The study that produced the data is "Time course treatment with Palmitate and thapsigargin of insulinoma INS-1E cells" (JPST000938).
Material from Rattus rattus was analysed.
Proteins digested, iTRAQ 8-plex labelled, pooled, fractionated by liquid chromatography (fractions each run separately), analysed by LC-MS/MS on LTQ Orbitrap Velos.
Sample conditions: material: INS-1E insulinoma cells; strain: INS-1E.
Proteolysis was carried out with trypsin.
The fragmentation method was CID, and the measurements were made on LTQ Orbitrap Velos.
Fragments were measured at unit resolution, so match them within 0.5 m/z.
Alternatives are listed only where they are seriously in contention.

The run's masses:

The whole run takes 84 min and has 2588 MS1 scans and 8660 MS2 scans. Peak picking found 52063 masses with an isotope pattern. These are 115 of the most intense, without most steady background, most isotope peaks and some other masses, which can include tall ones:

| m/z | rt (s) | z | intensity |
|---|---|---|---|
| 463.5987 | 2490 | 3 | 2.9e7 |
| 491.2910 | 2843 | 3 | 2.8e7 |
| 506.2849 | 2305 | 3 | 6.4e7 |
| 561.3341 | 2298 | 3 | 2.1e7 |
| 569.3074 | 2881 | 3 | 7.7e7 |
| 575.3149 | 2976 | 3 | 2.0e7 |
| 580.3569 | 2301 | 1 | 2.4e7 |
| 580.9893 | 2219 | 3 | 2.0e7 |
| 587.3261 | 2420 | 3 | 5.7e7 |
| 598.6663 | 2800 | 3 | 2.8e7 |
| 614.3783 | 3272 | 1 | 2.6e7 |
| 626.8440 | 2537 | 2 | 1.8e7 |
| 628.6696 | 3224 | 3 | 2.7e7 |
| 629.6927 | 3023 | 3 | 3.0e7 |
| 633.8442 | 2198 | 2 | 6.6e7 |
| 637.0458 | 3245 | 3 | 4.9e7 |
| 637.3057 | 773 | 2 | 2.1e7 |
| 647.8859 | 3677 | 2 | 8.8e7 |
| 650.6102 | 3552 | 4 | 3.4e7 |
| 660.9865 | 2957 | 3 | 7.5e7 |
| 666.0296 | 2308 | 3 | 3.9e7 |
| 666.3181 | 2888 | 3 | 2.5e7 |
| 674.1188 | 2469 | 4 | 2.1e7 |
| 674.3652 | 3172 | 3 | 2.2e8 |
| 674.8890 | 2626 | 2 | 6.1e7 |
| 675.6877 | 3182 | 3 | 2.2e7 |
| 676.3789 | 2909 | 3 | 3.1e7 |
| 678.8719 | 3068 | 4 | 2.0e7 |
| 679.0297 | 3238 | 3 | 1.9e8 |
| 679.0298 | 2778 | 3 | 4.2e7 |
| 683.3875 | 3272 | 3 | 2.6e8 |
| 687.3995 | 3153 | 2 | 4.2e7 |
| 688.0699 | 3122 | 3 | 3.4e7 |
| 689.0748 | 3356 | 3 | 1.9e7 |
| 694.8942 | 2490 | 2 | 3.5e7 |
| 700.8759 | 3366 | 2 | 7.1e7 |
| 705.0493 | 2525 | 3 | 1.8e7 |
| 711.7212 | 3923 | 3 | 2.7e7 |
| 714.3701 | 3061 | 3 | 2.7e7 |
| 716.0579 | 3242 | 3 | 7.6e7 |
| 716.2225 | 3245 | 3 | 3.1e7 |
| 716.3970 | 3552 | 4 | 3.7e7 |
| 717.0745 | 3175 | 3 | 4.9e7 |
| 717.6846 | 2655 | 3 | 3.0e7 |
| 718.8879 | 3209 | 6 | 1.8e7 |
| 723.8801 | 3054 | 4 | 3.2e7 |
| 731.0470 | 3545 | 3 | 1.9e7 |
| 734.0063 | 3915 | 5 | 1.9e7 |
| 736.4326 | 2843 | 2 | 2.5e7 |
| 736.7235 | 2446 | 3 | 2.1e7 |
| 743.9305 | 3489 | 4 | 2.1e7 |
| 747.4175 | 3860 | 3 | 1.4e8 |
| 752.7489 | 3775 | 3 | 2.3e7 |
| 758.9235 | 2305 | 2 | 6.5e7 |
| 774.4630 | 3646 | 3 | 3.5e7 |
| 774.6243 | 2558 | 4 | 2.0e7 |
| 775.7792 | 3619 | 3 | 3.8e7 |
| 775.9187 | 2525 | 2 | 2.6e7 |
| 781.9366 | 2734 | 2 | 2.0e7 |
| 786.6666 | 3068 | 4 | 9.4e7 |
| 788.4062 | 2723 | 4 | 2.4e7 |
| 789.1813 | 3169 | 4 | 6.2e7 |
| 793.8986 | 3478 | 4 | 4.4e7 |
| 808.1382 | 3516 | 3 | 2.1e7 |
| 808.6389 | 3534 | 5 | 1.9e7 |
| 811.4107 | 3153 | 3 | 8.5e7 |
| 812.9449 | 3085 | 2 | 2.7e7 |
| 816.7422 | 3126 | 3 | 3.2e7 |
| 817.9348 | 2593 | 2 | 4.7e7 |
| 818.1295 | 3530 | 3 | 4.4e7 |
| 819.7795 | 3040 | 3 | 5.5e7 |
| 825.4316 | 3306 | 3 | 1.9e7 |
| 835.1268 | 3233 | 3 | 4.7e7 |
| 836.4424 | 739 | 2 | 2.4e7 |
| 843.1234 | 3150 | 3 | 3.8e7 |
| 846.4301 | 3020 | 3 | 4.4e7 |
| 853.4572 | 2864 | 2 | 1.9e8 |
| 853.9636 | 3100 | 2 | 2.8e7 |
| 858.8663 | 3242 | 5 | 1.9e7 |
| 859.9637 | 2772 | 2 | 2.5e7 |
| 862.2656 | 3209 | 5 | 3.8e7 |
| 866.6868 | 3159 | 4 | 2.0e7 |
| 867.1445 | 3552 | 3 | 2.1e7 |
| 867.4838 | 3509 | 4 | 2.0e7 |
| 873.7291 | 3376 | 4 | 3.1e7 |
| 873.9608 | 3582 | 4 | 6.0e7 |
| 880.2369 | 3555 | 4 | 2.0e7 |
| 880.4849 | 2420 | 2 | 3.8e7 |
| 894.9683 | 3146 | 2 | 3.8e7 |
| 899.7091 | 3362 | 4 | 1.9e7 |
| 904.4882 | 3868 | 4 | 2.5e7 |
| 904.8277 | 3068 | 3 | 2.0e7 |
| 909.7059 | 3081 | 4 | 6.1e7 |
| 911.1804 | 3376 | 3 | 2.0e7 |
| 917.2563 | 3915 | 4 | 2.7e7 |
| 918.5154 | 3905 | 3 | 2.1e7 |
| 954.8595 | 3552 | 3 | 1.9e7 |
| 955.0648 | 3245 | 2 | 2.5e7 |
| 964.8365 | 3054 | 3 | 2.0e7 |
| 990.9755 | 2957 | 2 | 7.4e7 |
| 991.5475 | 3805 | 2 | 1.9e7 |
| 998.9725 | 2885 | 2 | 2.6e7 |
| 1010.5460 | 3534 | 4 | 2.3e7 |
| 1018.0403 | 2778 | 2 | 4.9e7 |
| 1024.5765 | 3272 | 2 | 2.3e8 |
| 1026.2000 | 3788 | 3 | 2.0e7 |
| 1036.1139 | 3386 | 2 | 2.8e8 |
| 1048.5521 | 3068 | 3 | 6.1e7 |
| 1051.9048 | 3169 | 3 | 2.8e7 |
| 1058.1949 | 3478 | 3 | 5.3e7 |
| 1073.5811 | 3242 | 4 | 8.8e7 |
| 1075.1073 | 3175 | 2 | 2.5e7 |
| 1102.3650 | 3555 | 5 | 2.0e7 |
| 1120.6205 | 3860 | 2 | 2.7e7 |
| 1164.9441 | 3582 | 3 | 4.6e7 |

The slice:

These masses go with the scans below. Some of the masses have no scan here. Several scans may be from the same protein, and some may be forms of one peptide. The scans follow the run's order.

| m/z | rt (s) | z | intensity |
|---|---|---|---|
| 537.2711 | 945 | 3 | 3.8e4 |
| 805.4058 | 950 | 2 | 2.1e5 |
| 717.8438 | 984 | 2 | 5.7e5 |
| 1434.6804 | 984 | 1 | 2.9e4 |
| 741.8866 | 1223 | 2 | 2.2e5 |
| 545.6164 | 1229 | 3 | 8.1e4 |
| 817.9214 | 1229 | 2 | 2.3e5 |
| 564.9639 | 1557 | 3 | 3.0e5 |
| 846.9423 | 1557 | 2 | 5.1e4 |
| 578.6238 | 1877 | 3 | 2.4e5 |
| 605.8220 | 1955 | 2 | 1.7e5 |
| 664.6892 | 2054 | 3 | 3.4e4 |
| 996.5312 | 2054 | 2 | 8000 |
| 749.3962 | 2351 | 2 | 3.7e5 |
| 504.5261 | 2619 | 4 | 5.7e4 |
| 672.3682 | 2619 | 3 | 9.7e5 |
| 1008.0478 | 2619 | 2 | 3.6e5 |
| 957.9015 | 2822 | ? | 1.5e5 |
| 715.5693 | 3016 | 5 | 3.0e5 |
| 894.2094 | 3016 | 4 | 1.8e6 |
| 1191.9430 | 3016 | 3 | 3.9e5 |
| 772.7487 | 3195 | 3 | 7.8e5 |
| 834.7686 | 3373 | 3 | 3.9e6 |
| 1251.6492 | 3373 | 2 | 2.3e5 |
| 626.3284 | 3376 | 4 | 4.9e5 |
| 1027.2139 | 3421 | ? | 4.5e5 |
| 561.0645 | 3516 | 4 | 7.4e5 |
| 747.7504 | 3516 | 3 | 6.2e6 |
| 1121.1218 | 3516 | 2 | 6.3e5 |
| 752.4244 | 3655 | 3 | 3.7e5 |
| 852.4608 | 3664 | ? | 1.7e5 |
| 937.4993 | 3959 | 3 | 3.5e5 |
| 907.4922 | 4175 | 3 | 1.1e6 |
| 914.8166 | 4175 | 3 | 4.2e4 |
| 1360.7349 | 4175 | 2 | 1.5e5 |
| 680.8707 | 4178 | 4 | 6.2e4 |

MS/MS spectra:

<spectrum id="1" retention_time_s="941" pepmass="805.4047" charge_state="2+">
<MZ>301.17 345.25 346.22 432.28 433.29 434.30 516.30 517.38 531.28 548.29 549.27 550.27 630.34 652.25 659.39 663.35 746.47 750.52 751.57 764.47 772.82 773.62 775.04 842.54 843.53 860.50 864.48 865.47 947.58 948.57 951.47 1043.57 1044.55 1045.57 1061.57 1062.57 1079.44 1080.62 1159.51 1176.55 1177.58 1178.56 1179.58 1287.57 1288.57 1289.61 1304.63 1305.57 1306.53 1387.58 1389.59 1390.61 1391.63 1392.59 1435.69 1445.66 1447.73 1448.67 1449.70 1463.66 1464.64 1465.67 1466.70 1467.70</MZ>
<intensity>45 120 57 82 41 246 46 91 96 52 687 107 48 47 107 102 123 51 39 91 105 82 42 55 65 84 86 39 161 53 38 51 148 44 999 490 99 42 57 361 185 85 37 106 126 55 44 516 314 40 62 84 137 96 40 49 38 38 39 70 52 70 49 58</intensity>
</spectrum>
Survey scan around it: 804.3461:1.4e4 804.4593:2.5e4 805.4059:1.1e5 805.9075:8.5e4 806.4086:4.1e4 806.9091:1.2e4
Hits:
#1 (itraq8)-EDNSNSQVSGLR, confident
Source protein: EF-hand calcium binding domain 14 (Efcab14, A0A8I5ZLM3, Rattus norvegicus)
Fragment matches: y3 +GLR 345.25, y4 +S 432.28, y6 +QV 659.39, y7 +S 746.47, y8 +N 860.50, y9 +S 947.58, y10 +N 1061.57, y11 +D 1176.55, b1 +(itraq8)-E 434.30, b2 +D 549.27, b3 +N 663.35, b4 +S 750.52, b5 +N 864.48, b6 +S 951.47, b7 +Q 1079.44, b11 1435.69, y8-H2O 842.54, y8-NH3 843.53, y10-H2O 1043.57, y10-NH3 1044.55, y11-NH3 1159.51, b10-H2O 1304.63, b10-NH3 1305.57, b2-H2O or y5 531.28, b2 iso1 550.27, b5 iso1 865.47, y9 iso1 948.57, y10-NH3 iso1 1045.57, y10 iso1 1062.57, b7 iso1 1080.62, y11 iso1 1177.58, b10-NH3 iso1 1306.53

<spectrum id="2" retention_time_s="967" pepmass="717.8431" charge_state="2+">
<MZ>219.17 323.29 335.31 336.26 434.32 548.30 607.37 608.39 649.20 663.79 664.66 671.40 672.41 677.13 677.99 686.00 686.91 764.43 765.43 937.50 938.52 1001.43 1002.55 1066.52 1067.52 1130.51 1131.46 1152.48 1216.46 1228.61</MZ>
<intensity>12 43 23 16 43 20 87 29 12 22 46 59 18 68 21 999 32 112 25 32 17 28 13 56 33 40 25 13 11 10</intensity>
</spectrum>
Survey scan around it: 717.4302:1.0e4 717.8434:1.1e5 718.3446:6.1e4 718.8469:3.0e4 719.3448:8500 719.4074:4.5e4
Hits:
#1 (itraq8)-ENTDM(ox)TTFR, probable
Source protein: GH3 domain containing (Ghdc, D3ZX06, Rattus norvegicus)
Fragment matches: y5 671.40, y8 +NTD 1001.43, b1 +(itraq8)-E 434.32, b2 +N 548.30, b4 +TD 764.43, y5 iso1 672.41, b4 iso1 765.43, y8 iso1 1002.55

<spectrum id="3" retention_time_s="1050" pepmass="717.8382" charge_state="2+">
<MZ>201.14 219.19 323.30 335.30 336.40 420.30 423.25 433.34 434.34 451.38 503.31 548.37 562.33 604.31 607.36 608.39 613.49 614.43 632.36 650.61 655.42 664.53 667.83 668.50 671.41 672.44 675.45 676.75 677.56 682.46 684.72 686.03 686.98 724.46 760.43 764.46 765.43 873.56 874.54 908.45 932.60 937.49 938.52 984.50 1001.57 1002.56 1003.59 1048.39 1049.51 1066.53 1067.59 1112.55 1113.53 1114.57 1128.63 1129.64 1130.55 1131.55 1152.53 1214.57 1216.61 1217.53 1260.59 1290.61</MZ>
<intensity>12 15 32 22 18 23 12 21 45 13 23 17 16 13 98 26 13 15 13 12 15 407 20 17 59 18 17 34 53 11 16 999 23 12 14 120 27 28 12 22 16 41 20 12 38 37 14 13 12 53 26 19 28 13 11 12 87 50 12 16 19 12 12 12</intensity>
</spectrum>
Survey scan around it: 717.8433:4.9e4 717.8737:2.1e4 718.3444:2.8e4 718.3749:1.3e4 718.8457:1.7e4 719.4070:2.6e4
Same precursor as scan 2. Recurring here: scan 2's b1, b4, y5 and y8.
Hits:
#1 (itraq8)-ENTDM(ox)TTFR, probable
Source protein: GH3 domain containing (Ghdc, D3ZX06, Rattus norvegicus)
Fragment matches: y5 671.41, y8 +NTD 1001.57, b1 +(itraq8)-E 434.34, b4 +NTD 764.46, b7 +M(ox)TT 1113.53, y5 iso1 672.44, b4 iso1 765.43, b7 iso1 1114.57

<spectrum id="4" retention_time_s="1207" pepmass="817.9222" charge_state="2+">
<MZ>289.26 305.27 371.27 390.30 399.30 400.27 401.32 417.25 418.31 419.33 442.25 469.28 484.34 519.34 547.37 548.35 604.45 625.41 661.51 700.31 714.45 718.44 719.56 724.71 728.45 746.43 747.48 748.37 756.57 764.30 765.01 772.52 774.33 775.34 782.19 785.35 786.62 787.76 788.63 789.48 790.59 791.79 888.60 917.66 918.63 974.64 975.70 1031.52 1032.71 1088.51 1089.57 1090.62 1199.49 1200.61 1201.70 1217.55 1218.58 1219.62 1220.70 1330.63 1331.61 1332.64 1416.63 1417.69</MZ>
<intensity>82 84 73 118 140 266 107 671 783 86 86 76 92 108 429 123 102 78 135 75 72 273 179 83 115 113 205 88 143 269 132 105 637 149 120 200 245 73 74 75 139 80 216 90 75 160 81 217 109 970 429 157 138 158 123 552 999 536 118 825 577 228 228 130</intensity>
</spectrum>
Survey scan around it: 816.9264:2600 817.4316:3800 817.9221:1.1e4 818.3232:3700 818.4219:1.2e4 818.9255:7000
Hits:
#1 (itraq8)-LEGGGVASQDQGGR, confident
Source protein: Scaffold attachment factor B2 (Safb2, A0A8I6AJV7, Rattus norvegicus)
Fragment matches: y3 +GGR 289.26, y4 +Q 417.25, y7 +SQD 747.48, y10 +GVA 974.64, y11 +G 1031.52, y12 +G 1088.51, y13 +E 1217.55, b1 +(itraq8)-L 418.31, b2 +E 547.37, b3 +G 604.45, b4 +G 661.51, b5 +G 718.44, b7 +VA 888.60, b10 +SQD 1218.58, y4-H2O 399.30, y4-NH3 400.27, b5-H2O 700.31, b10-H2O 1200.61, a1 390.30, a2 519.34, a6 789.48, b1 iso1 419.33, b2 iso1 548.35, y7 iso1 748.37, y10 iso1 975.70, y11 iso1 1032.71, y12 iso1 1089.57, b10-H2O iso1 1201.70, b10 iso1 1219.62

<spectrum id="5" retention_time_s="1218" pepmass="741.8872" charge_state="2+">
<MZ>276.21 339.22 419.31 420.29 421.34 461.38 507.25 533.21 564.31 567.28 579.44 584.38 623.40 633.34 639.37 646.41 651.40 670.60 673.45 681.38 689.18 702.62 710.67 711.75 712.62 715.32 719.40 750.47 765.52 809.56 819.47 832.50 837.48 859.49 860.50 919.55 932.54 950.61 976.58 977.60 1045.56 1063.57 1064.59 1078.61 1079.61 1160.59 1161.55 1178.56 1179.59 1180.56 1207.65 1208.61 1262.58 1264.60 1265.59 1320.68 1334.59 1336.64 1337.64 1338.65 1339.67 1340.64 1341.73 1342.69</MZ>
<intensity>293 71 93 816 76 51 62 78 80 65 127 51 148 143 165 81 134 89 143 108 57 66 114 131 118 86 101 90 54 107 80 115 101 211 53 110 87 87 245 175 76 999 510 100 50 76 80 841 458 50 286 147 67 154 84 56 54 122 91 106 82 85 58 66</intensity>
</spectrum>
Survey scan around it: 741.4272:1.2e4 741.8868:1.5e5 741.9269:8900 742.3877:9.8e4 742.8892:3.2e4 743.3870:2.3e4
Hits:
#1 (itraq8)-DSGSVSLQETR, confident
Source protein: STE20-like serine/threonine-protein kinase (Slk, O08815, Rattus norvegicus)
Fragment matches: y2 +TR 276.21, y4 +QE 533.21, y5 +L 646.41, y7 +VS 832.50, y8 +S 919.55, y9 +G 976.58, y10 +S 1063.57, b1 +(itraq8)-D 420.29, b2 +S 507.25, b3 +G 564.31, b4 +S 651.40, b5 +V 750.47, b6 +S 837.48, b7 +L 950.61, b8 +Q 1078.61, b9 +E 1207.65, y10-H2O 1045.56, b4-H2O 633.34, b6-H2O 819.47, b7-H2O 932.54, a4 623.40, b1 iso1 421.34, y9 iso1 977.60, y10 iso1 1064.59, b8 iso1 1079.61, b9 iso1 1208.61

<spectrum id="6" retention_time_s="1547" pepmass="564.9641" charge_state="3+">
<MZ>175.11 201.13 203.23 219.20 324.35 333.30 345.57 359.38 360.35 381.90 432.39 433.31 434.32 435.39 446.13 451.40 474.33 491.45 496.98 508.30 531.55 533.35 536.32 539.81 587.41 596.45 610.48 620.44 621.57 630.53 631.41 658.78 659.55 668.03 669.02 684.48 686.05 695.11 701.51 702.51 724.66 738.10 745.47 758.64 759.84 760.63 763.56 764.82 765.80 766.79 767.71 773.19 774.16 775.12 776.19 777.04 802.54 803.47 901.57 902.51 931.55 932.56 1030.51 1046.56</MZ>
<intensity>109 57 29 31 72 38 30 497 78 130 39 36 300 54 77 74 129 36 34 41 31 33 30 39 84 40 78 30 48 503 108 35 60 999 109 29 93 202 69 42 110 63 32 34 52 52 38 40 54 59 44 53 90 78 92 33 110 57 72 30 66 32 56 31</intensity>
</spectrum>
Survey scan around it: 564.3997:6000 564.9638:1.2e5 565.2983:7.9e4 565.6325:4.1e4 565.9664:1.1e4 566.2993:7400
Hits:
#1 (itraq8)-EGRDETNLDLAR, confident
Source protein: DNA repair endonuclease XPF (Ercc4, D3ZT95, Rattus norvegicus)
Fragment matches: y1 +R 175.11, y3 +LA 359.38, y4 +D 474.33, y5 +L 587.41, y6 +N 701.51, y7 +T 802.54, y8 +E 931.55, y9 +D 1046.56, y11++ +GR 630.53, b1 +(itraq8)-E 434.32, b2 +G 491.45, b4++ +RD 381.90, b6++ +ET 496.98, b8++ +NL 610.48, b9++ +D 668.03, b10++ +L 724.66, b4-NH3 745.47, y3 iso1 360.35, b1 iso1 435.39, y7 iso1 803.47, y8 iso1 932.56

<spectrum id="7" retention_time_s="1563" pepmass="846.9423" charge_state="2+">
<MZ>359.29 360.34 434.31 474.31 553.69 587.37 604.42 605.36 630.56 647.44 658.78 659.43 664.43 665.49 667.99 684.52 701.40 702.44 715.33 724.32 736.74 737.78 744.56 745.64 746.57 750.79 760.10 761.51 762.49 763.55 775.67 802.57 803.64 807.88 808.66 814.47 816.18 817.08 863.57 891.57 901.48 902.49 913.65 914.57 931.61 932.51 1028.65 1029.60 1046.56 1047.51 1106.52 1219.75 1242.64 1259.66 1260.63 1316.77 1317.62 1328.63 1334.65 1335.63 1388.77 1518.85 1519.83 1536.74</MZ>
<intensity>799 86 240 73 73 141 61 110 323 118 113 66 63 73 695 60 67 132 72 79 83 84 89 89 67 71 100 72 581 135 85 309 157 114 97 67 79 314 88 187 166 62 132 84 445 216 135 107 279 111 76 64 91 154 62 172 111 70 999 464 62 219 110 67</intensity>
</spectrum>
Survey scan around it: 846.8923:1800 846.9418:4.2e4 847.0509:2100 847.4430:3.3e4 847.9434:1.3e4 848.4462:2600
The same neutral mass as scan 6, at another charge and at about the same time. The peaks in common include scan 6's y3, y4, y5, y6, y7, y8, y9 and y11++.
Hits:
#1 (itraq8)-EGRDETNLDLAR, confident
Source protein: DNA repair endonuclease XPF (Ercc4, D3ZT95, Rattus norvegicus)
Fragment matches: y3 +LAR 359.29, y4 +D 474.31, y5 +L 587.37, y6 +N 701.40, y7 +T 802.57, y8 +E 931.61, y9 +D 1046.56, y11 +GR 1259.66, y11++ 630.56, b1 +(itraq8)-E 434.31, b3 +GR 647.44, b4 +D 762.49, b5 +E 891.57, b7 +TN 1106.52, b8 +L 1219.75, b9 +D 1334.65, b9++ 667.99, b11 +LA 1518.85, b11++ 760.10, y6-NH3 684.52, y9-H2O 1028.65, y11-NH3 1242.64, b4-H2O 744.56, b9-H2O 1316.77, a5 863.57, y3 iso1 360.34, b4 iso1 763.55, y7 iso1 803.64, y8 iso1 932.51, y9-H2O iso1 1029.60, y9 iso1 1047.51, y11 iso1 1260.63, b9-H2O iso1 1317.62, b9 iso1 1335.63, b11 iso1 1519.83

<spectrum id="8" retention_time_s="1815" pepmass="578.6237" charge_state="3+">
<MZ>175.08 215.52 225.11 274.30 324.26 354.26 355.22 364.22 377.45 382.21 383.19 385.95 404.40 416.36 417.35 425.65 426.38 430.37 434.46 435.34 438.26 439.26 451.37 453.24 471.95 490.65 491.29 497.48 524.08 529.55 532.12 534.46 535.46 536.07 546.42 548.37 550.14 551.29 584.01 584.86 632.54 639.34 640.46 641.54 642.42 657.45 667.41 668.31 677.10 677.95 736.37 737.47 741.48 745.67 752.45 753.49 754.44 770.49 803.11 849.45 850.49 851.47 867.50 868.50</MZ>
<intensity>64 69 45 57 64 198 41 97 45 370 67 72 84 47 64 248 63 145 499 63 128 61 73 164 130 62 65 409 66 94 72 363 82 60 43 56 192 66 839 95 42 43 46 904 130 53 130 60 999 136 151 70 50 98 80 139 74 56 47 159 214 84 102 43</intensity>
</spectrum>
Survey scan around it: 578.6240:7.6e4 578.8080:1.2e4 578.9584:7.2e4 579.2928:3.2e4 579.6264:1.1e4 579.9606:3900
Hits:
#1 (ac)-SDHADVSLPPQDRVR, confident
Source protein: STAM-binding protein (Stambp, Q8R424, Rattus norvegicus)
Fragment matches: y2 +VR 274.30, y3 +R 430.37, y6 +PQD 770.49, y9++ +SLP 534.46, y10++ +V 584.01, y11++ +D 641.54, y12++ +A 677.10, y13++ +H 745.67, y13+++ 497.48, y14++ +D 803.11, b3 +(ac)-SDH 382.21, b4 +A 453.24, b6 +DV 667.41, y6-H2O 752.45, y6-NH3 753.49, y7-NH3 850.49, b3-H2O 364.22, b8-H2O 849.45, a3 354.26, a6 639.34, y7++ or b8++ 434.46, b7-H2O or y13-H2O++ 736.37, y7 or b8 867.50, b3 iso1 383.19, b6 iso1 668.31, y7-NH3 iso1 851.47

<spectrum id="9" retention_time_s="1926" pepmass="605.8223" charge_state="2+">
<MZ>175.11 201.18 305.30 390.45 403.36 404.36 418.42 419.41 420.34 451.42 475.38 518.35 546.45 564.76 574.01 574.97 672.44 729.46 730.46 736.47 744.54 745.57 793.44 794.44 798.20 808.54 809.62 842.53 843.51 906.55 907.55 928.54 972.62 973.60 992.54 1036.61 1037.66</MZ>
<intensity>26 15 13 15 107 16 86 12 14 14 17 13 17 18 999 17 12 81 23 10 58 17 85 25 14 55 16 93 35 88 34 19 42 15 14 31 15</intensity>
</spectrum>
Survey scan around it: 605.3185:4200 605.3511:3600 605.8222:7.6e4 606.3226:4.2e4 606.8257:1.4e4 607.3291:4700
Hits:
#1 (itraq8)-LGAM(ox)DLDR, confident
Source protein: WD repeat-containing protein 43 (Wdr43, G3V920, Rattus norvegicus)
Fragment matches: y1 +R 175.11, y3 +LD 403.36, y7 793.44, b1 +(itraq8)-L 418.42, b5 808.54, b7 +LD 1036.61, y3 iso1 404.36, b1 iso1 419.41, y7 iso1 794.44, b5 iso1 809.62, b7 iso1 1037.66

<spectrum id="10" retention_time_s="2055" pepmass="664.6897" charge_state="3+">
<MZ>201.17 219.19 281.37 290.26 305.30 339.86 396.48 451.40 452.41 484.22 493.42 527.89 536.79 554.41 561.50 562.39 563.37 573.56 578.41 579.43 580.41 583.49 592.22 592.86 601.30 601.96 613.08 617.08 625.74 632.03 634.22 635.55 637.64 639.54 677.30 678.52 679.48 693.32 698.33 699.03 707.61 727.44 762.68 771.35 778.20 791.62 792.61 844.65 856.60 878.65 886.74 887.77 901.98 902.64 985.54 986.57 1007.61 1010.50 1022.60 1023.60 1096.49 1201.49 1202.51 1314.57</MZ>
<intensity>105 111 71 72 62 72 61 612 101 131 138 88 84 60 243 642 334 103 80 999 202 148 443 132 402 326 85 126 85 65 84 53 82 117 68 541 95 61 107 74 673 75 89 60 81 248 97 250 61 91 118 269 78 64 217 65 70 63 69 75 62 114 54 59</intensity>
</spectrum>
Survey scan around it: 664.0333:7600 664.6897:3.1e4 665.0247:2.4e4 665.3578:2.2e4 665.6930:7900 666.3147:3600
Hits:
#1 (ac)-M(ox)TM(ox)DK(itraq8)SELVQK(itraq8), confident
Source protein: 14-3-3 protein beta/alpha (Ywhab, P35213, Rattus norvegicus)
Fragment matches: y1 +K(itraq8) 451.40, y2 +Q 579.43, y2++ 290.26, y3 +V 678.52, y3++ 339.86, y4 +L 791.62, y4++ 396.48, y6 +SE 1007.61, y8++ +DK(itraq8) 778.20, y10++ +TM(ox) 901.98, b5 985.54, b5++ 493.42, b6++ +S 536.79, b7 +E 1201.49, b7++ 601.30, b8 +L 1314.57, b9++ +V 707.61, b10++ +Q 771.35, y2-H2O 561.50, b5-H2O++ 484.22, b6-H2O++ 527.89, b9-H2O++ 698.33, b10-H2O++ 762.68, y2-NH3 or y9-H2O+++ 562.39, y1 iso1 452.41, y2 iso1 580.41, y3 iso1 679.48, y4 iso1 792.61, b5 iso1 986.57, b7 iso1 1202.51

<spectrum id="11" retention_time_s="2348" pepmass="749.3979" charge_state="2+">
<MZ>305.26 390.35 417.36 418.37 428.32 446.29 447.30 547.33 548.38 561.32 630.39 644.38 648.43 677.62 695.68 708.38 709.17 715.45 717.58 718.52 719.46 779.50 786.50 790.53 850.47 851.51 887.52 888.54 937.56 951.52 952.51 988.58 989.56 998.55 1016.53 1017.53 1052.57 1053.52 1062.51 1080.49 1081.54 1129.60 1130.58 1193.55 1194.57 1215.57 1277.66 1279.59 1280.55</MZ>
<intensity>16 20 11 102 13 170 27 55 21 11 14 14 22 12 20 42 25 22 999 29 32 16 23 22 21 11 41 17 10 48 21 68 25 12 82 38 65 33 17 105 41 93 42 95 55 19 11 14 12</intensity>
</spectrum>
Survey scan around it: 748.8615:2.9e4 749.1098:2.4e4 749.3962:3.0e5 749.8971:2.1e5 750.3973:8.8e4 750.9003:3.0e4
Hits:
#1 (itraq8)-IETAAM(ox)DGTLR, confident
Source protein: Prolow-density lipoprotein receptor-related protein 1 (Lrp1, G3V928, Rattus norvegicus)
Fragment matches: y4 446.29, y6 +M(ox)D 708.38, y8 +AA 850.47, y9 +T 951.52, y10 +E 1080.49, b1 +(itraq8)-I 418.37, b2 +E 547.33, b3 +T 648.43, b4 +A 719.46, b5 +A 790.53, b6 +M(ox) 937.56, b7 +D 1052.57, y10-H2O 1062.51, b3-H2O 630.39, a1 390.35, y4 iso1 447.30, b2 iso1 548.38, y8 iso1 851.51, y9 iso1 952.51, b7 iso1 1053.52

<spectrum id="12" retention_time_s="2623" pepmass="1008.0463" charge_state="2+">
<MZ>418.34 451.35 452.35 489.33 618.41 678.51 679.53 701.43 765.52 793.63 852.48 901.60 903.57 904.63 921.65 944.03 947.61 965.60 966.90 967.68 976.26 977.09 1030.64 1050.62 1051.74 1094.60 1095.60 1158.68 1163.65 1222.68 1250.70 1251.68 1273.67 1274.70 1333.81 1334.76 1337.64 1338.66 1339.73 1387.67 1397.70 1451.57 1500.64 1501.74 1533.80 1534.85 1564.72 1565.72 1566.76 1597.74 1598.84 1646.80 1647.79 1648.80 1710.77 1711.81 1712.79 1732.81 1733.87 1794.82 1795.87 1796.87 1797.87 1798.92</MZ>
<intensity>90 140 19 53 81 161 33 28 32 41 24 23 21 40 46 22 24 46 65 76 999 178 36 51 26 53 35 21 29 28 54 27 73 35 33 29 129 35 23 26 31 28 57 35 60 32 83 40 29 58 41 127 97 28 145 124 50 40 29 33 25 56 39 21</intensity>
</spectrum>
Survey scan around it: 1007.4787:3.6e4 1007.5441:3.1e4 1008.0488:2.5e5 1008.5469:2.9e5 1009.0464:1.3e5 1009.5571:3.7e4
Hits:
#1 (itraq8)-LAEM(ox)SLEQDNIK(itraq8), confident
Source protein: General transcription factor IIIC subunit 3 (Gtf3c3, D4A7Q9, Rattus norvegicus)
Fragment matches: y1 +K(itraq8) 451.35, y3 +NI 678.51, y4 +D 793.63, y5 +Q 921.65, y6 +E 1050.62, y7 +L 1163.65, y8 +S 1250.70, y9 +M(ox) 1397.70, y11 +AE 1597.74, b1 +(itraq8)-L 418.34, b2 +A 489.33, b3 +E 618.41, b4 +M(ox) 765.52, b5 +S 852.48, b6 +L 965.60, b7 +E 1094.60, b8 +Q 1222.68, b9 +D 1337.64, b11 +NI 1564.72, y5-H2O 903.57, y5-NH3 904.63, b6-H2O 947.61, y1 iso1 452.35, y3 iso1 679.53, y6 iso1 1051.74, b7 iso1 1095.60, y8 iso1 1251.68, b9 iso1 1338.66, b11 iso1 1565.72, y11 iso1 1598.84

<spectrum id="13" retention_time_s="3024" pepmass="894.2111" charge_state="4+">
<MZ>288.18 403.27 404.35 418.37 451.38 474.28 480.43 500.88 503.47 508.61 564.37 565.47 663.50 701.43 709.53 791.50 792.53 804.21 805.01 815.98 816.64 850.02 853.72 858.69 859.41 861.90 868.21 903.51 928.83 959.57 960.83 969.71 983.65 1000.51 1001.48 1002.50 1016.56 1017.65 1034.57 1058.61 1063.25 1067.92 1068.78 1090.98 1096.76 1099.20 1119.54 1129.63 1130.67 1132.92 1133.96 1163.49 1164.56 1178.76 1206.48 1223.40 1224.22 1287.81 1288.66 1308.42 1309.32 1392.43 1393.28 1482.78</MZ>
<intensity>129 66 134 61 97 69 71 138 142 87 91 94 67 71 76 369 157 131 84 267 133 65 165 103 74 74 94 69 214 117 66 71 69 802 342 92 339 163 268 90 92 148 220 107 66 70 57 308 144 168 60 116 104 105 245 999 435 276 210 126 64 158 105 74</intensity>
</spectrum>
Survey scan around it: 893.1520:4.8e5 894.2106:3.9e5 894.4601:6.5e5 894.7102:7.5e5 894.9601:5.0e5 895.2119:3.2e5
Hits:
#1 (itraq8)-VVC(cam)QPAGLPDK(itraq8)M(ox)TIEM(ox)YPSDQVADLR, confident
Source protein: Ubiquitin carboxyl-terminal hydrolase 34 (Usp34, A0A8I5ZVK3, Rattus norvegicus)
Fragment matches: y2 +LR 288.18, y3 +D 403.27, y4 +A 474.28, y6 +QV 701.43, y8 +SD 903.51, y9 +P 1000.51, y9++ 500.88, y10 +Y 1163.49, y18++ 1223.40, y18+++ 815.98, y19+++ +L 853.72, y20++ +G 1308.42, y22++ +PA 1392.43, y22+++ 928.83, b1 +(itraq8)-V 404.35, b2 +V 503.47, b3 +C(cam) 663.50, b4 +Q 791.50, b6 +PA 959.57, b6++ 480.43, b7 +G 1016.56, b8 +L 1129.63, b8++ 565.47, b15++ 1132.92, b16++ +M(ox) 1206.48, b17++ +Y 1287.81, y9-NH3 983.65, b4 iso1 792.53, y9 iso1 1001.48, b7 iso1 1017.65, b8 iso1 1130.67, y10 iso1 1164.56

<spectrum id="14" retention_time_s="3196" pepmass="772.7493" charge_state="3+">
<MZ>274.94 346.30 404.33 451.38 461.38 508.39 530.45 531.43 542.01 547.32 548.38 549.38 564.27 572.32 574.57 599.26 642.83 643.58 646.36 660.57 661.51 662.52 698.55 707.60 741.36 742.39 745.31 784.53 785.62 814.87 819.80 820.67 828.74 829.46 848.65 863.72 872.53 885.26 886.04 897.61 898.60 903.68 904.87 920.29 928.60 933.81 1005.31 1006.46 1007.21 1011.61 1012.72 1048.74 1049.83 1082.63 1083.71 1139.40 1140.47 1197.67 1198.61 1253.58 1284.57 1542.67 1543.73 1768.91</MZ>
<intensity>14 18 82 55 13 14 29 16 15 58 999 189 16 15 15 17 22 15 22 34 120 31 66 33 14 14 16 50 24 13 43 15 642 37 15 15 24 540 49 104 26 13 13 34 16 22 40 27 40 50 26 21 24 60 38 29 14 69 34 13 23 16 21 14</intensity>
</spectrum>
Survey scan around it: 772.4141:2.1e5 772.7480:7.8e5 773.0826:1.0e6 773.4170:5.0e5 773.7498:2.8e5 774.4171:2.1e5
Hits:
#1 (itraq8)-VC(cam)GYLNADSEELLPK(itraq8), confident
Source protein: Disintegrin and metalloproteinase domain-containing protein 17 (Adam17, Q9Z1K9, Rattus norvegicus)
Fragment matches: y1 +K(itraq8) 451.38, y2 +P 548.38, y3 +L 661.51, y5 +EL 903.68, b1 +(itraq8)-V 404.33, b4 +C(cam)GY 784.53, b5 +L 897.61, b6 +N 1011.61, b7 +A 1082.63, b8 +D 1197.67, b9 +S 1284.57, b9++ 642.83, b10++ +E 707.60, b12++ +EL 828.74, b13 +L 1768.91, b13++ 885.26, b14++ +P 933.81, y2-H2O 530.45, b10-H2O++ 698.55, y2 iso1 549.38, y3 iso1 662.52, b4 iso1 785.62, b5 iso1 898.60, b6 iso1 1012.72, b7 iso1 1083.71, b8 iso1 1198.61

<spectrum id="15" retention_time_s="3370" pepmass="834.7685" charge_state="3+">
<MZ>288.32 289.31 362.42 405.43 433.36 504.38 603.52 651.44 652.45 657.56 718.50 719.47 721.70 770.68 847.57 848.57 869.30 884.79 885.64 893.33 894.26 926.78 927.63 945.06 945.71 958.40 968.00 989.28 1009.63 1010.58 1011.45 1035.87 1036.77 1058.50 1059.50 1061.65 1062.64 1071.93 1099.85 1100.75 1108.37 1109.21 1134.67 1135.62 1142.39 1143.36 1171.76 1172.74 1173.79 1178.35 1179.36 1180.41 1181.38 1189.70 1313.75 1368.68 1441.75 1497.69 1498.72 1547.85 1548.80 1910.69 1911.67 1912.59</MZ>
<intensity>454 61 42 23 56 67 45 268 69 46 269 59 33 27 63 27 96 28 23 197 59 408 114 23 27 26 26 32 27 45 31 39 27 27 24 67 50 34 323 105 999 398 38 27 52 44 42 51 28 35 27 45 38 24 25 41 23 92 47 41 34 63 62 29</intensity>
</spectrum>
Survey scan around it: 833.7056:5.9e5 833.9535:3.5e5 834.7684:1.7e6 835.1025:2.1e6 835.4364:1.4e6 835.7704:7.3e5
Hits:
#1 (itraq8)-GAAVDEYFRQPVVDTFDIR, confident
Source protein: Histone-arginine methyltransferase CARM1 (Carm1, Q4AE70, Rattus norvegicus)
Fragment matches: y2 +IR 288.32, y5 +TFD 651.44, y9 1061.65, y10 +Q 1189.70, y14++ 893.33, y17++ +AVD 1035.87, b1 +(itraq8)-G 362.42, b2 +A 433.36, b3 +A 504.38, b4 +V 603.52, b5 +D 718.50, b6 +E 847.57, b7 +Y 1010.58, b9 +FR 1313.75, b9++ 657.56, b10 +Q 1441.75, b13++ +PVV 869.30, b14++ +D 926.78, b17++ +TFD 1108.37, a2 405.43, y5 iso1 652.45, b5 iso1 719.47, b7 iso1 1011.45, y9 iso1 1062.64

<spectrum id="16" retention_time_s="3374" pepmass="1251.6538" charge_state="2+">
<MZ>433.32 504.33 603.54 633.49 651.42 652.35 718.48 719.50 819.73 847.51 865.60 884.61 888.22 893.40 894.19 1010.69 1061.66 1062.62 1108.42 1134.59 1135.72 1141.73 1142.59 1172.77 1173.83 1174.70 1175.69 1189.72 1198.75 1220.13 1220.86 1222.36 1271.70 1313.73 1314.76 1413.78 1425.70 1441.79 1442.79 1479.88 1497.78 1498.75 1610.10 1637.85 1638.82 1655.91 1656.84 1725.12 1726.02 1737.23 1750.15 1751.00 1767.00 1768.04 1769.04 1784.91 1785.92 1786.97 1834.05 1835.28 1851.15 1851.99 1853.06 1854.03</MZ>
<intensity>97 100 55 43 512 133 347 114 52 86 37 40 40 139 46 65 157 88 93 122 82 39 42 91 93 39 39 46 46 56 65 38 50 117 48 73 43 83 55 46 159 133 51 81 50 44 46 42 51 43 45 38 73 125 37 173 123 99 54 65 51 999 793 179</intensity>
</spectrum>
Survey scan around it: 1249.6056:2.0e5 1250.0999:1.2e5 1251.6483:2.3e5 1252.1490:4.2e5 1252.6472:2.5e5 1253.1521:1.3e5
The same neutral mass as scan 15, in a different charge state and at about the same time. Recurring here: scan 15's b6, b7, b9, b10, y5, y9, y10 and y14++.
Hits:
#1 (itraq8)-GAAVDEYFRQPVVDTFDIR, confident
Source protein: Histone-arginine methyltransferase CARM1 (Carm1, Q4AE70, Rattus norvegicus)
Fragment matches: y5 651.42, y7 +VD 865.60, y9 +PV 1061.66, y10 +Q 1189.72, y13 +YFR 1655.91, y14 +E 1784.91, y14++ 893.40, b2 +(itraq8)-GA 433.32, b3 +A 504.33, b4 +V 603.54, b5 +D 718.48, b6 +E 847.51, b7 +Y 1010.69, b9 +FR 1313.73, b10 +Q 1441.79, b14 1851.99, y5-H2O 633.49, y14-H2O 1767.00, b14-H2O 1834.05, a10 1413.78, b12 or y13-H2O 1637.85, y5 iso1 652.35, b5 iso1 719.50, y9 iso1 1062.62, b9 iso1 1314.76, b10 iso1 1442.79, y13 iso1 1656.84, y14 iso1 1785.92, b14 iso1 1853.06

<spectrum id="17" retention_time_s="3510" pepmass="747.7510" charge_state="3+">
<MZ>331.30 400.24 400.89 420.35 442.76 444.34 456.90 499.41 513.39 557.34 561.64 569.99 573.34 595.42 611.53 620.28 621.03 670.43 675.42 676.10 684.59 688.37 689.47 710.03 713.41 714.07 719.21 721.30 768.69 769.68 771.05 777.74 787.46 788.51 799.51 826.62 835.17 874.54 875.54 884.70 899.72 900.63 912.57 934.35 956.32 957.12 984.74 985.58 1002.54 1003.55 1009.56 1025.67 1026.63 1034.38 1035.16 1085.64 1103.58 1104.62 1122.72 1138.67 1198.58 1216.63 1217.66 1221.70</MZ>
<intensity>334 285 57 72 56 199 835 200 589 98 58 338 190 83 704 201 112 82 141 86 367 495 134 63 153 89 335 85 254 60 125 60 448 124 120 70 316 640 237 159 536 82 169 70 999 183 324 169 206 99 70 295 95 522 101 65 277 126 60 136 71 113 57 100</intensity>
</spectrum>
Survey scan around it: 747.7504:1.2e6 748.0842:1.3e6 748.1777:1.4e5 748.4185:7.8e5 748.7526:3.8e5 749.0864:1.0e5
Hits:
#1 (itraq8)-DHLELILTQSVDEIGVR, confident
Source protein: Large ribosomal subunit protein bL9m (Mrpl9, Q641X9, Rattus norvegicus)
Fragment matches: y3 +GVR 331.30, y4 +I 444.34, y5 +E 573.34, y6 +D 688.37, y7 +V 787.46, y8 +S 874.54, y9 +Q 1002.54, y10 +T 1103.58, y11 +L 1216.63, b1 +(itraq8)-D 420.35, b2 +H 557.34, b3 +L 670.43, b4 +E 799.51, b4++ 400.24, b5 +L 912.57, b5++ 456.90, b6++ +I 513.39, b7 +L 1138.67, b7++ 569.99, b8++ +T 620.28, b9++ +Q 684.59, b12++ +SVD 835.17, b13++ +E 899.72, b14++ +I 956.32, b15++ +G 984.74, b16++ +V 1034.38, y10-H2O 1085.64, y11-H2O 1198.58, b8-H2O 1221.70, b8-H2O++ 611.53, b9-H2O++ 675.42, b11-H2O++ 768.69, y6 iso1 689.47, y7 iso1 788.51, y8 iso1 875.54, y9 iso1 1003.55, y10 iso1 1104.62, y11 iso1 1217.66

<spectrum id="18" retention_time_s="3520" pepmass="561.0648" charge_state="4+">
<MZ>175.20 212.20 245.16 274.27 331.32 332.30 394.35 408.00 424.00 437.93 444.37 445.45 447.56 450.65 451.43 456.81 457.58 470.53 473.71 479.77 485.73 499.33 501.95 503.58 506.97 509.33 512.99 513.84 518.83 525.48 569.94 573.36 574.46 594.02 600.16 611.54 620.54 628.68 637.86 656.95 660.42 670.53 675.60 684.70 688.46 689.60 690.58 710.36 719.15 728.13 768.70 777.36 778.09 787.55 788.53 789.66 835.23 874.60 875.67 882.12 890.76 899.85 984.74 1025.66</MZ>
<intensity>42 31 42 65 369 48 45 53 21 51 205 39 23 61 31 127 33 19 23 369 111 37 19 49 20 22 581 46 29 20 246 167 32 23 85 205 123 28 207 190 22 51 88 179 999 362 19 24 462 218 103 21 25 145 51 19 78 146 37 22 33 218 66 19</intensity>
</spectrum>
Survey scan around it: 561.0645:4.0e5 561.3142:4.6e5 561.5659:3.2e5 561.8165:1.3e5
Same neutral mass as scan 17, at another charge and at about the same time. The peaks in common include scan 17's b12++, b13++, y3, y4, y5, y6, y7 and y8.
Hits:
#1 (itraq8)-DHLELILTQSVDEIGVR, confident
Source protein: Large ribosomal subunit protein bL9m (Mrpl9, Q641X9, Rattus norvegicus)
Fragment matches: y1 +R 175.20, y2 +V 274.27, y3 +G 331.32, y4 +I 444.37, y5 +E 573.36, y6 +D 688.46, y7 +V 787.55, y7++ 394.35, y8 +S 874.60, y8++ 437.93, b5++ 456.81, b6 +I 1025.66, b7++ +L 569.94, b8++ +T 620.54, b9++ +Q 684.70, b10++ +S 728.13, b12++ +VD 835.23, b13++ +E 899.85, y11-H2O++ 600.16, b8-H2O++ 611.54, b9-H2O++ 675.60, b10-H2O++ 719.15, b11-H2O++ 768.70, y4 iso1 445.45, y5 iso1 574.46, y6 iso1 689.60, y7 iso1 788.53, y8 iso1 875.67

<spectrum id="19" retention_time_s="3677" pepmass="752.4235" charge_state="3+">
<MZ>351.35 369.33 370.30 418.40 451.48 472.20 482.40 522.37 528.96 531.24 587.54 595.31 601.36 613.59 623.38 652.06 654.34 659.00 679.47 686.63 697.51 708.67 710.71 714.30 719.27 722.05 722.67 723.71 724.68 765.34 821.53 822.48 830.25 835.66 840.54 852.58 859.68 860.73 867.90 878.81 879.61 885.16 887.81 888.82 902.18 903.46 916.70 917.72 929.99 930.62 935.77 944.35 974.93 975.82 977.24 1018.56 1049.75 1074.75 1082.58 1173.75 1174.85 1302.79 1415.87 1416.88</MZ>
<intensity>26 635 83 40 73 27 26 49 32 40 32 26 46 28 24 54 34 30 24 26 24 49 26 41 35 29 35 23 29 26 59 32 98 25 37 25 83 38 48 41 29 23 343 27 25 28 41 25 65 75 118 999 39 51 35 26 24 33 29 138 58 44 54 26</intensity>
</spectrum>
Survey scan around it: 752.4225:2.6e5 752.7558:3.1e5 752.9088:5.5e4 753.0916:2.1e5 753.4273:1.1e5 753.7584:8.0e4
Hits:
#1 (itraq8)-ILSQLGSAVELNEDIPPR, confident
Source protein: STAM-binding protein (Stambp, Q8R424, Rattus norvegicus)
Fragment matches: y3 +PPR 369.33, y4 +I 482.40, y7 +NED 840.54, y9 +EL 1082.58, b1 +(itraq8)-I 418.40, b5 859.68, b6 +G 916.70, b8 +SA 1074.75, b9 +V 1173.75, b9++ 587.54, b10 +E 1302.79, b10++ 652.06, b11 +L 1415.87, b13++ +NE 830.25, b14++ +D 887.81, b15++ +I 944.35, y3 iso1 370.30, b5 iso1 860.73, b6 iso1 917.72, b9 iso1 1174.85, b11 iso1 1416.88

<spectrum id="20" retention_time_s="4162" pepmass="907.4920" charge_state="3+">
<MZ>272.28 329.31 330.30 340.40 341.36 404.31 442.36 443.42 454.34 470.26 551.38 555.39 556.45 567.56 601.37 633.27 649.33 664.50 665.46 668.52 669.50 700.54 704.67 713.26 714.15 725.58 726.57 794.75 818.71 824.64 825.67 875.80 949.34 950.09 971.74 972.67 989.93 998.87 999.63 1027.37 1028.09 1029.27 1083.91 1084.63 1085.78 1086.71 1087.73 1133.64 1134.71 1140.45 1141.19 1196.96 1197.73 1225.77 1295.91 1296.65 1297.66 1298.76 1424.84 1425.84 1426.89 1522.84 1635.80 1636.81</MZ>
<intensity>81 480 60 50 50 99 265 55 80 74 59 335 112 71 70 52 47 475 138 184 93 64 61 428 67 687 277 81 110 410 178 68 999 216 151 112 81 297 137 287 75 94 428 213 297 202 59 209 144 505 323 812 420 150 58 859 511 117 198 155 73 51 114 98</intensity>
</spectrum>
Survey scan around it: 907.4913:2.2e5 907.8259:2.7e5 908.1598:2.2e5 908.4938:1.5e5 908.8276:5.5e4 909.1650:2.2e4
Hits:
#1 (itraq8)-VM(ox)IPQDEYPEINFVGLLIGPR, confident
Source protein: Splicing factor 1 (Sf1, F1LM37, Rattus norvegicus)
Fragment matches: y2 +PR 272.28, y3 +G 329.31, y4 +I 442.36, y5 +L 555.39, y6 +L 668.52, y7 +G 725.58, y8 +V 824.64, y9 +F 971.74, y13 1424.84, y13++ 713.26, y14++ +Y 794.75, y18++ 1029.27, b1 +(itraq8)-V 404.31, b2 +M(ox) 551.38, b7 1133.64, b7++ 567.56, b8 +Y 1296.65, b10 +PE 1522.84, b11 +I 1635.80, b11++ 818.71, b12++ +N 875.80, b13++ +F 949.34, b14++ +V 998.87, b15++ +G 1027.37, b16++ +L 1083.91, b17++ +L 1140.45, b18++ +I 1196.96, b3 or y12++ 664.50, y10 or y19++ 1085.78, y4 iso1 443.42, y5 iso1 556.45, y6 iso1 669.50, y7 iso1 726.57, y8 iso1 825.67, y9 iso1 972.67, b7 iso1 1134.71, b8 iso1 1297.66, y13 iso1 1425.84, b11 iso1 1636.81

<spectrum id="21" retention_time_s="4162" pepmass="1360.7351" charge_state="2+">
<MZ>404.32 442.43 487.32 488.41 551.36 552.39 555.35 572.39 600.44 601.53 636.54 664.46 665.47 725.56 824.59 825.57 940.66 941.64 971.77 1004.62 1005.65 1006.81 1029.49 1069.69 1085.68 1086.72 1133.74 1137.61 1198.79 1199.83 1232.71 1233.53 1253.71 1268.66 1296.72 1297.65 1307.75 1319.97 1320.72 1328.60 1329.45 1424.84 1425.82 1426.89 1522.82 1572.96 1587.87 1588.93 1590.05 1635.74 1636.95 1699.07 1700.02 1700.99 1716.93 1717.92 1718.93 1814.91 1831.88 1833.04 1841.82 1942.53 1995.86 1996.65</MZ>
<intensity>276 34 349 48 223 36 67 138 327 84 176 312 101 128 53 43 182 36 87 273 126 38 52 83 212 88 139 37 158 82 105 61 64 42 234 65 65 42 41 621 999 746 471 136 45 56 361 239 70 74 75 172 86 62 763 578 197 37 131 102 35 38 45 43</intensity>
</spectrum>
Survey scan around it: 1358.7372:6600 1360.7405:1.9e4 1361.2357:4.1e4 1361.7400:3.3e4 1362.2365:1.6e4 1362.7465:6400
The same neutral mass as scan 20, in a different charge state and at about the same time. Shared peaks include scan 20's b8, b10, b11, y4, y5, y7, y8 and y13.
Hits:
#1 (itraq8)-VM(ox)IPQDEYPEINFVGLLIGPR, confident
Source protein: Splicing factor 1 (Sf1, F1LM37, Rattus norvegicus)
Fragment matches: y4 442.43, y5 +L 555.35, y7 +GL 725.56, y8 +V 824.59, y10 +NF 1085.68, y11 +I 1198.79, y13 +PE 1424.84, y14 +Y 1587.87, y15 +E 1716.93, y16 +D 1831.88, b1 +(itraq8)-V 404.32, b2 +M(ox) 551.36, b3 +I 664.46, b6 +PQD 1004.62, b7 +E 1133.74, b8 +Y 1296.72, b10 +PE 1522.82, b11 +I 1635.74, y16-NH3 1814.91, a3 636.54, a8 1268.66, y9 or y17-H2O++ 971.77, b2 iso1 552.39, b3 iso1 665.47, b6 iso1 1005.65, y10 iso1 1086.72, y11 iso1 1199.83, b8 iso1 1297.65, y13 iso1 1425.82, y14 iso1 1588.93, y15 iso1 1717.92, y16 iso1 1833.04

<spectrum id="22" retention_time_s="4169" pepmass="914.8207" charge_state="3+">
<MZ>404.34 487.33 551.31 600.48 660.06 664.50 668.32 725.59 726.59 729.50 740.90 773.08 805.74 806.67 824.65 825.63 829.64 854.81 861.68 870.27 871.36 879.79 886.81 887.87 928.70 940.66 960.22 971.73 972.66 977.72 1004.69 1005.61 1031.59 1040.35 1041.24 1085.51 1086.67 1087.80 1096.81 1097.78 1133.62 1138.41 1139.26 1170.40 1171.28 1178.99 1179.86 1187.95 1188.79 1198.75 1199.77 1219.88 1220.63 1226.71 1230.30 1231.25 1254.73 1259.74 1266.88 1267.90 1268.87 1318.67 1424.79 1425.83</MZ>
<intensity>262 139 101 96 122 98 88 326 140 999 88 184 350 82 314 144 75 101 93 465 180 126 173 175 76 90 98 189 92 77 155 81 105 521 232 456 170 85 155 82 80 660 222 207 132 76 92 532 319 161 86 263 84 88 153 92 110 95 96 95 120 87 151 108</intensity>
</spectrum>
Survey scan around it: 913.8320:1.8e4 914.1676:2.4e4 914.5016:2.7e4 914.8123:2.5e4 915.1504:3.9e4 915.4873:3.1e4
Hits: no reliable match

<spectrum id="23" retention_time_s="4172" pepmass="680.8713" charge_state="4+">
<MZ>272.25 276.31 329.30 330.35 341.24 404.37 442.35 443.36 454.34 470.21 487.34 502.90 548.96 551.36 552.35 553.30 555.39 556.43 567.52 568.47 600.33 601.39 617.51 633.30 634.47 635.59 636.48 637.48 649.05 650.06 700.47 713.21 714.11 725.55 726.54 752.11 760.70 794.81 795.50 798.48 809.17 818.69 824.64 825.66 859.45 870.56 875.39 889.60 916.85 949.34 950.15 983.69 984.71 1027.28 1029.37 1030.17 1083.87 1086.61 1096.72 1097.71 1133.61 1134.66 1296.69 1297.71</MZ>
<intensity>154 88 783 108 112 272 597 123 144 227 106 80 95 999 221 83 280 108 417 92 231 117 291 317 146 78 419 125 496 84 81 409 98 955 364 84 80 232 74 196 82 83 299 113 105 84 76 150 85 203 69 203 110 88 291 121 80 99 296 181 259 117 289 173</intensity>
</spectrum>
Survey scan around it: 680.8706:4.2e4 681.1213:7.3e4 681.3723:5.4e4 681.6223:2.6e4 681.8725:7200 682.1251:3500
Same neutral mass as scan 21, at another charge and at about the same time. Shared peaks include that scan's b1, b2, b7, b8, y4, y5, y7 and y8.
Hits:
#1 (itraq8)-VM(ox)IPQDEYPEINFVGLLIGPR, confident
Source protein: Splicing factor 1 (Sf1, F1LM37, Rattus norvegicus)
Fragment matches: y2 +PR 272.25, y3 +G 329.30, y4 +I 442.35, y5 +L 555.39, y7 +GL 725.55, y8 +V 824.64, y13++ 713.21, y14++ +Y 794.81, y16++ +DE 916.85, y18++ +PQ 1029.37, b1 +(itraq8)-V 404.37, b2 +M(ox) 551.36, b5 +IPQ 889.60, b6++ +D 502.90, b7 +E 1133.61, b7++ 567.52, b8 +Y 1296.69, b8++ 649.05, b11++ +PEI 818.69, b12++ +N 875.39, b13++ +F 949.34, b15++ +VG 1027.28, b16++ +L 1083.87, a3 636.48, y4 iso1 443.36, b2 iso1 552.35, y5 iso1 556.43, y7 iso1 726.54, y8 iso1 825.66, b7 iso1 1134.66, b8 iso1 1297.71

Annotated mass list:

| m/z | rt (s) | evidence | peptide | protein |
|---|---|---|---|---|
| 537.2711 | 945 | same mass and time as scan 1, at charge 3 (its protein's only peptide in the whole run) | (itraq8)-EDNSNSQVSGLR | Efcab14 (rests on one peptide) |
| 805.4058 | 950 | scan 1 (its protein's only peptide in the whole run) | (itraq8)-EDNSNSQVSGLR | Efcab14 (rests on one peptide) |
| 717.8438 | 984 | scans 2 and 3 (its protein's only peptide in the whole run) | (itraq8)-ENTDM(ox)TTFR | Ghdc (rests on one peptide) |
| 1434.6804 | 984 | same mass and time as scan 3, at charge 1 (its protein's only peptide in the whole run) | (itraq8)-ENTDM(ox)TTFR | Ghdc (rests on one peptide) |
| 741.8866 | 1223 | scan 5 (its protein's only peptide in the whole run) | (itraq8)-DSGSVSLQETR | Slk (rests on one peptide) |
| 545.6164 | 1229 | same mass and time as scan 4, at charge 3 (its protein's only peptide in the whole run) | (itraq8)-LEGGGVASQDQGGR | Safb2 (rests on one peptide) |
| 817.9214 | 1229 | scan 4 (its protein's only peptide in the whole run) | (itraq8)-LEGGGVASQDQGGR | Safb2 (rests on one peptide) |
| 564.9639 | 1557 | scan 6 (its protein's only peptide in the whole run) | (itraq8)-EGRDETNLDLAR | Ercc4 (rests on one peptide) |
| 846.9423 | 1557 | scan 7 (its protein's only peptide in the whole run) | (itraq8)-EGRDETNLDLAR | Ercc4 (rests on one peptide) |
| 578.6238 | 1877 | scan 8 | (ac)-SDHADVSLPPQDRVR | Stambp |
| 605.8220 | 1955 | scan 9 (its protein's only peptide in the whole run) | (itraq8)-LGAM(ox)DLDR | Wdr43 (rests on one peptide) |
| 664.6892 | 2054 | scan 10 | (ac)-M(ox)TM(ox)DK(itraq8)SELVQK(itraq8) | Ywhab |
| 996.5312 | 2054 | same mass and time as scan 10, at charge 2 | (ac)-M(ox)TM(ox)DK(itraq8)SELVQK(itraq8) | Ywhab |
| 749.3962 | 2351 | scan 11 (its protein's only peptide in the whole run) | (itraq8)-IETAAM(ox)DGTLR | Lrp1 (rests on one peptide) |
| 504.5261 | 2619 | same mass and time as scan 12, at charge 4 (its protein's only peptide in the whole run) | (itraq8)-LAEM(ox)SLEQDNIK(itraq8) | Gtf3c3 (rests on one peptide) |
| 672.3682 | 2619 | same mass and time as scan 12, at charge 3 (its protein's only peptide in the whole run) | (itraq8)-LAEM(ox)SLEQDNIK(itraq8) | Gtf3c3 (rests on one peptide) |
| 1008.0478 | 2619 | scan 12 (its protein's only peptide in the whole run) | (itraq8)-LAEM(ox)SLEQDNIK(itraq8) | Gtf3c3 (rests on one peptide) |
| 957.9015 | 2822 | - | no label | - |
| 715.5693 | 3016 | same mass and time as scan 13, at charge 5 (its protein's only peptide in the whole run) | (itraq8)-VVC(cam)QPAGLPDK(itraq8)M(ox)TIEM(ox)YPSDQVADLR | Usp34 (rests on one peptide) |
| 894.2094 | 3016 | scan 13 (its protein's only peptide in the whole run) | (itraq8)-VVC(cam)QPAGLPDK(itraq8)M(ox)TIEM(ox)YPSDQVADLR | Usp34 (rests on one peptide) |
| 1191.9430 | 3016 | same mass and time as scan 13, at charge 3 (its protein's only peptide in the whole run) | (itraq8)-VVC(cam)QPAGLPDK(itraq8)M(ox)TIEM(ox)YPSDQVADLR | Usp34 (rests on one peptide) |
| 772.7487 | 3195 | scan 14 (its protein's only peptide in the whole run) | (itraq8)-VC(cam)GYLNADSEELLPK(itraq8) | Adam17 (rests on one peptide) |
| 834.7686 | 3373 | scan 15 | (itraq8)-GAAVDEYFRQPVVDTFDIR | Carm1 |
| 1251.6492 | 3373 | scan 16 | (itraq8)-GAAVDEYFRQPVVDTFDIR | Carm1 |
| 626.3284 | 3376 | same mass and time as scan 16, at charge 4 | (itraq8)-GAAVDEYFRQPVVDTFDIR | Carm1 |
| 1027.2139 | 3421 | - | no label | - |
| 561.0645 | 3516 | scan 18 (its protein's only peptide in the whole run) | (itraq8)-DHLELILTQSVDEIGVR | Mrpl9 (rests on one peptide) |
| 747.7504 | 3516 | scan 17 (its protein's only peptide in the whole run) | (itraq8)-DHLELILTQSVDEIGVR | Mrpl9 (rests on one peptide) |
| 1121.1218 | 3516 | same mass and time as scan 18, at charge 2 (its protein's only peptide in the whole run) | (itraq8)-DHLELILTQSVDEIGVR | Mrpl9 (rests on one peptide) |
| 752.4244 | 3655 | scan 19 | (itraq8)-ILSQLGSAVELNEDIPPR | Stambp |
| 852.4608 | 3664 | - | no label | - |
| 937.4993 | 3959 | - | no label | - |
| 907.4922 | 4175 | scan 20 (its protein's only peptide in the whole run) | (itraq8)-VM(ox)IPQDEYPEINFVGLLIGPR | Sf1 (rests on one peptide) |
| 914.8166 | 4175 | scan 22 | no label | - |
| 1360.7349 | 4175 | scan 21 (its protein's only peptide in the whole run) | (itraq8)-VM(ox)IPQDEYPEINFVGLLIGPR | Sf1 (rests on one peptide) |
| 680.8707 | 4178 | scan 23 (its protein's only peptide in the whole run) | (itraq8)-VM(ox)IPQDEYPEINFVGLLIGPR | Sf1 (rests on one peptide) |

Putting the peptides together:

- Scans 8 and 19: 2 peptides of STAM-binding protein (Stambp, Q8R424, Rattus norvegicus). These scans cover residues 2-34 of its 424 residues.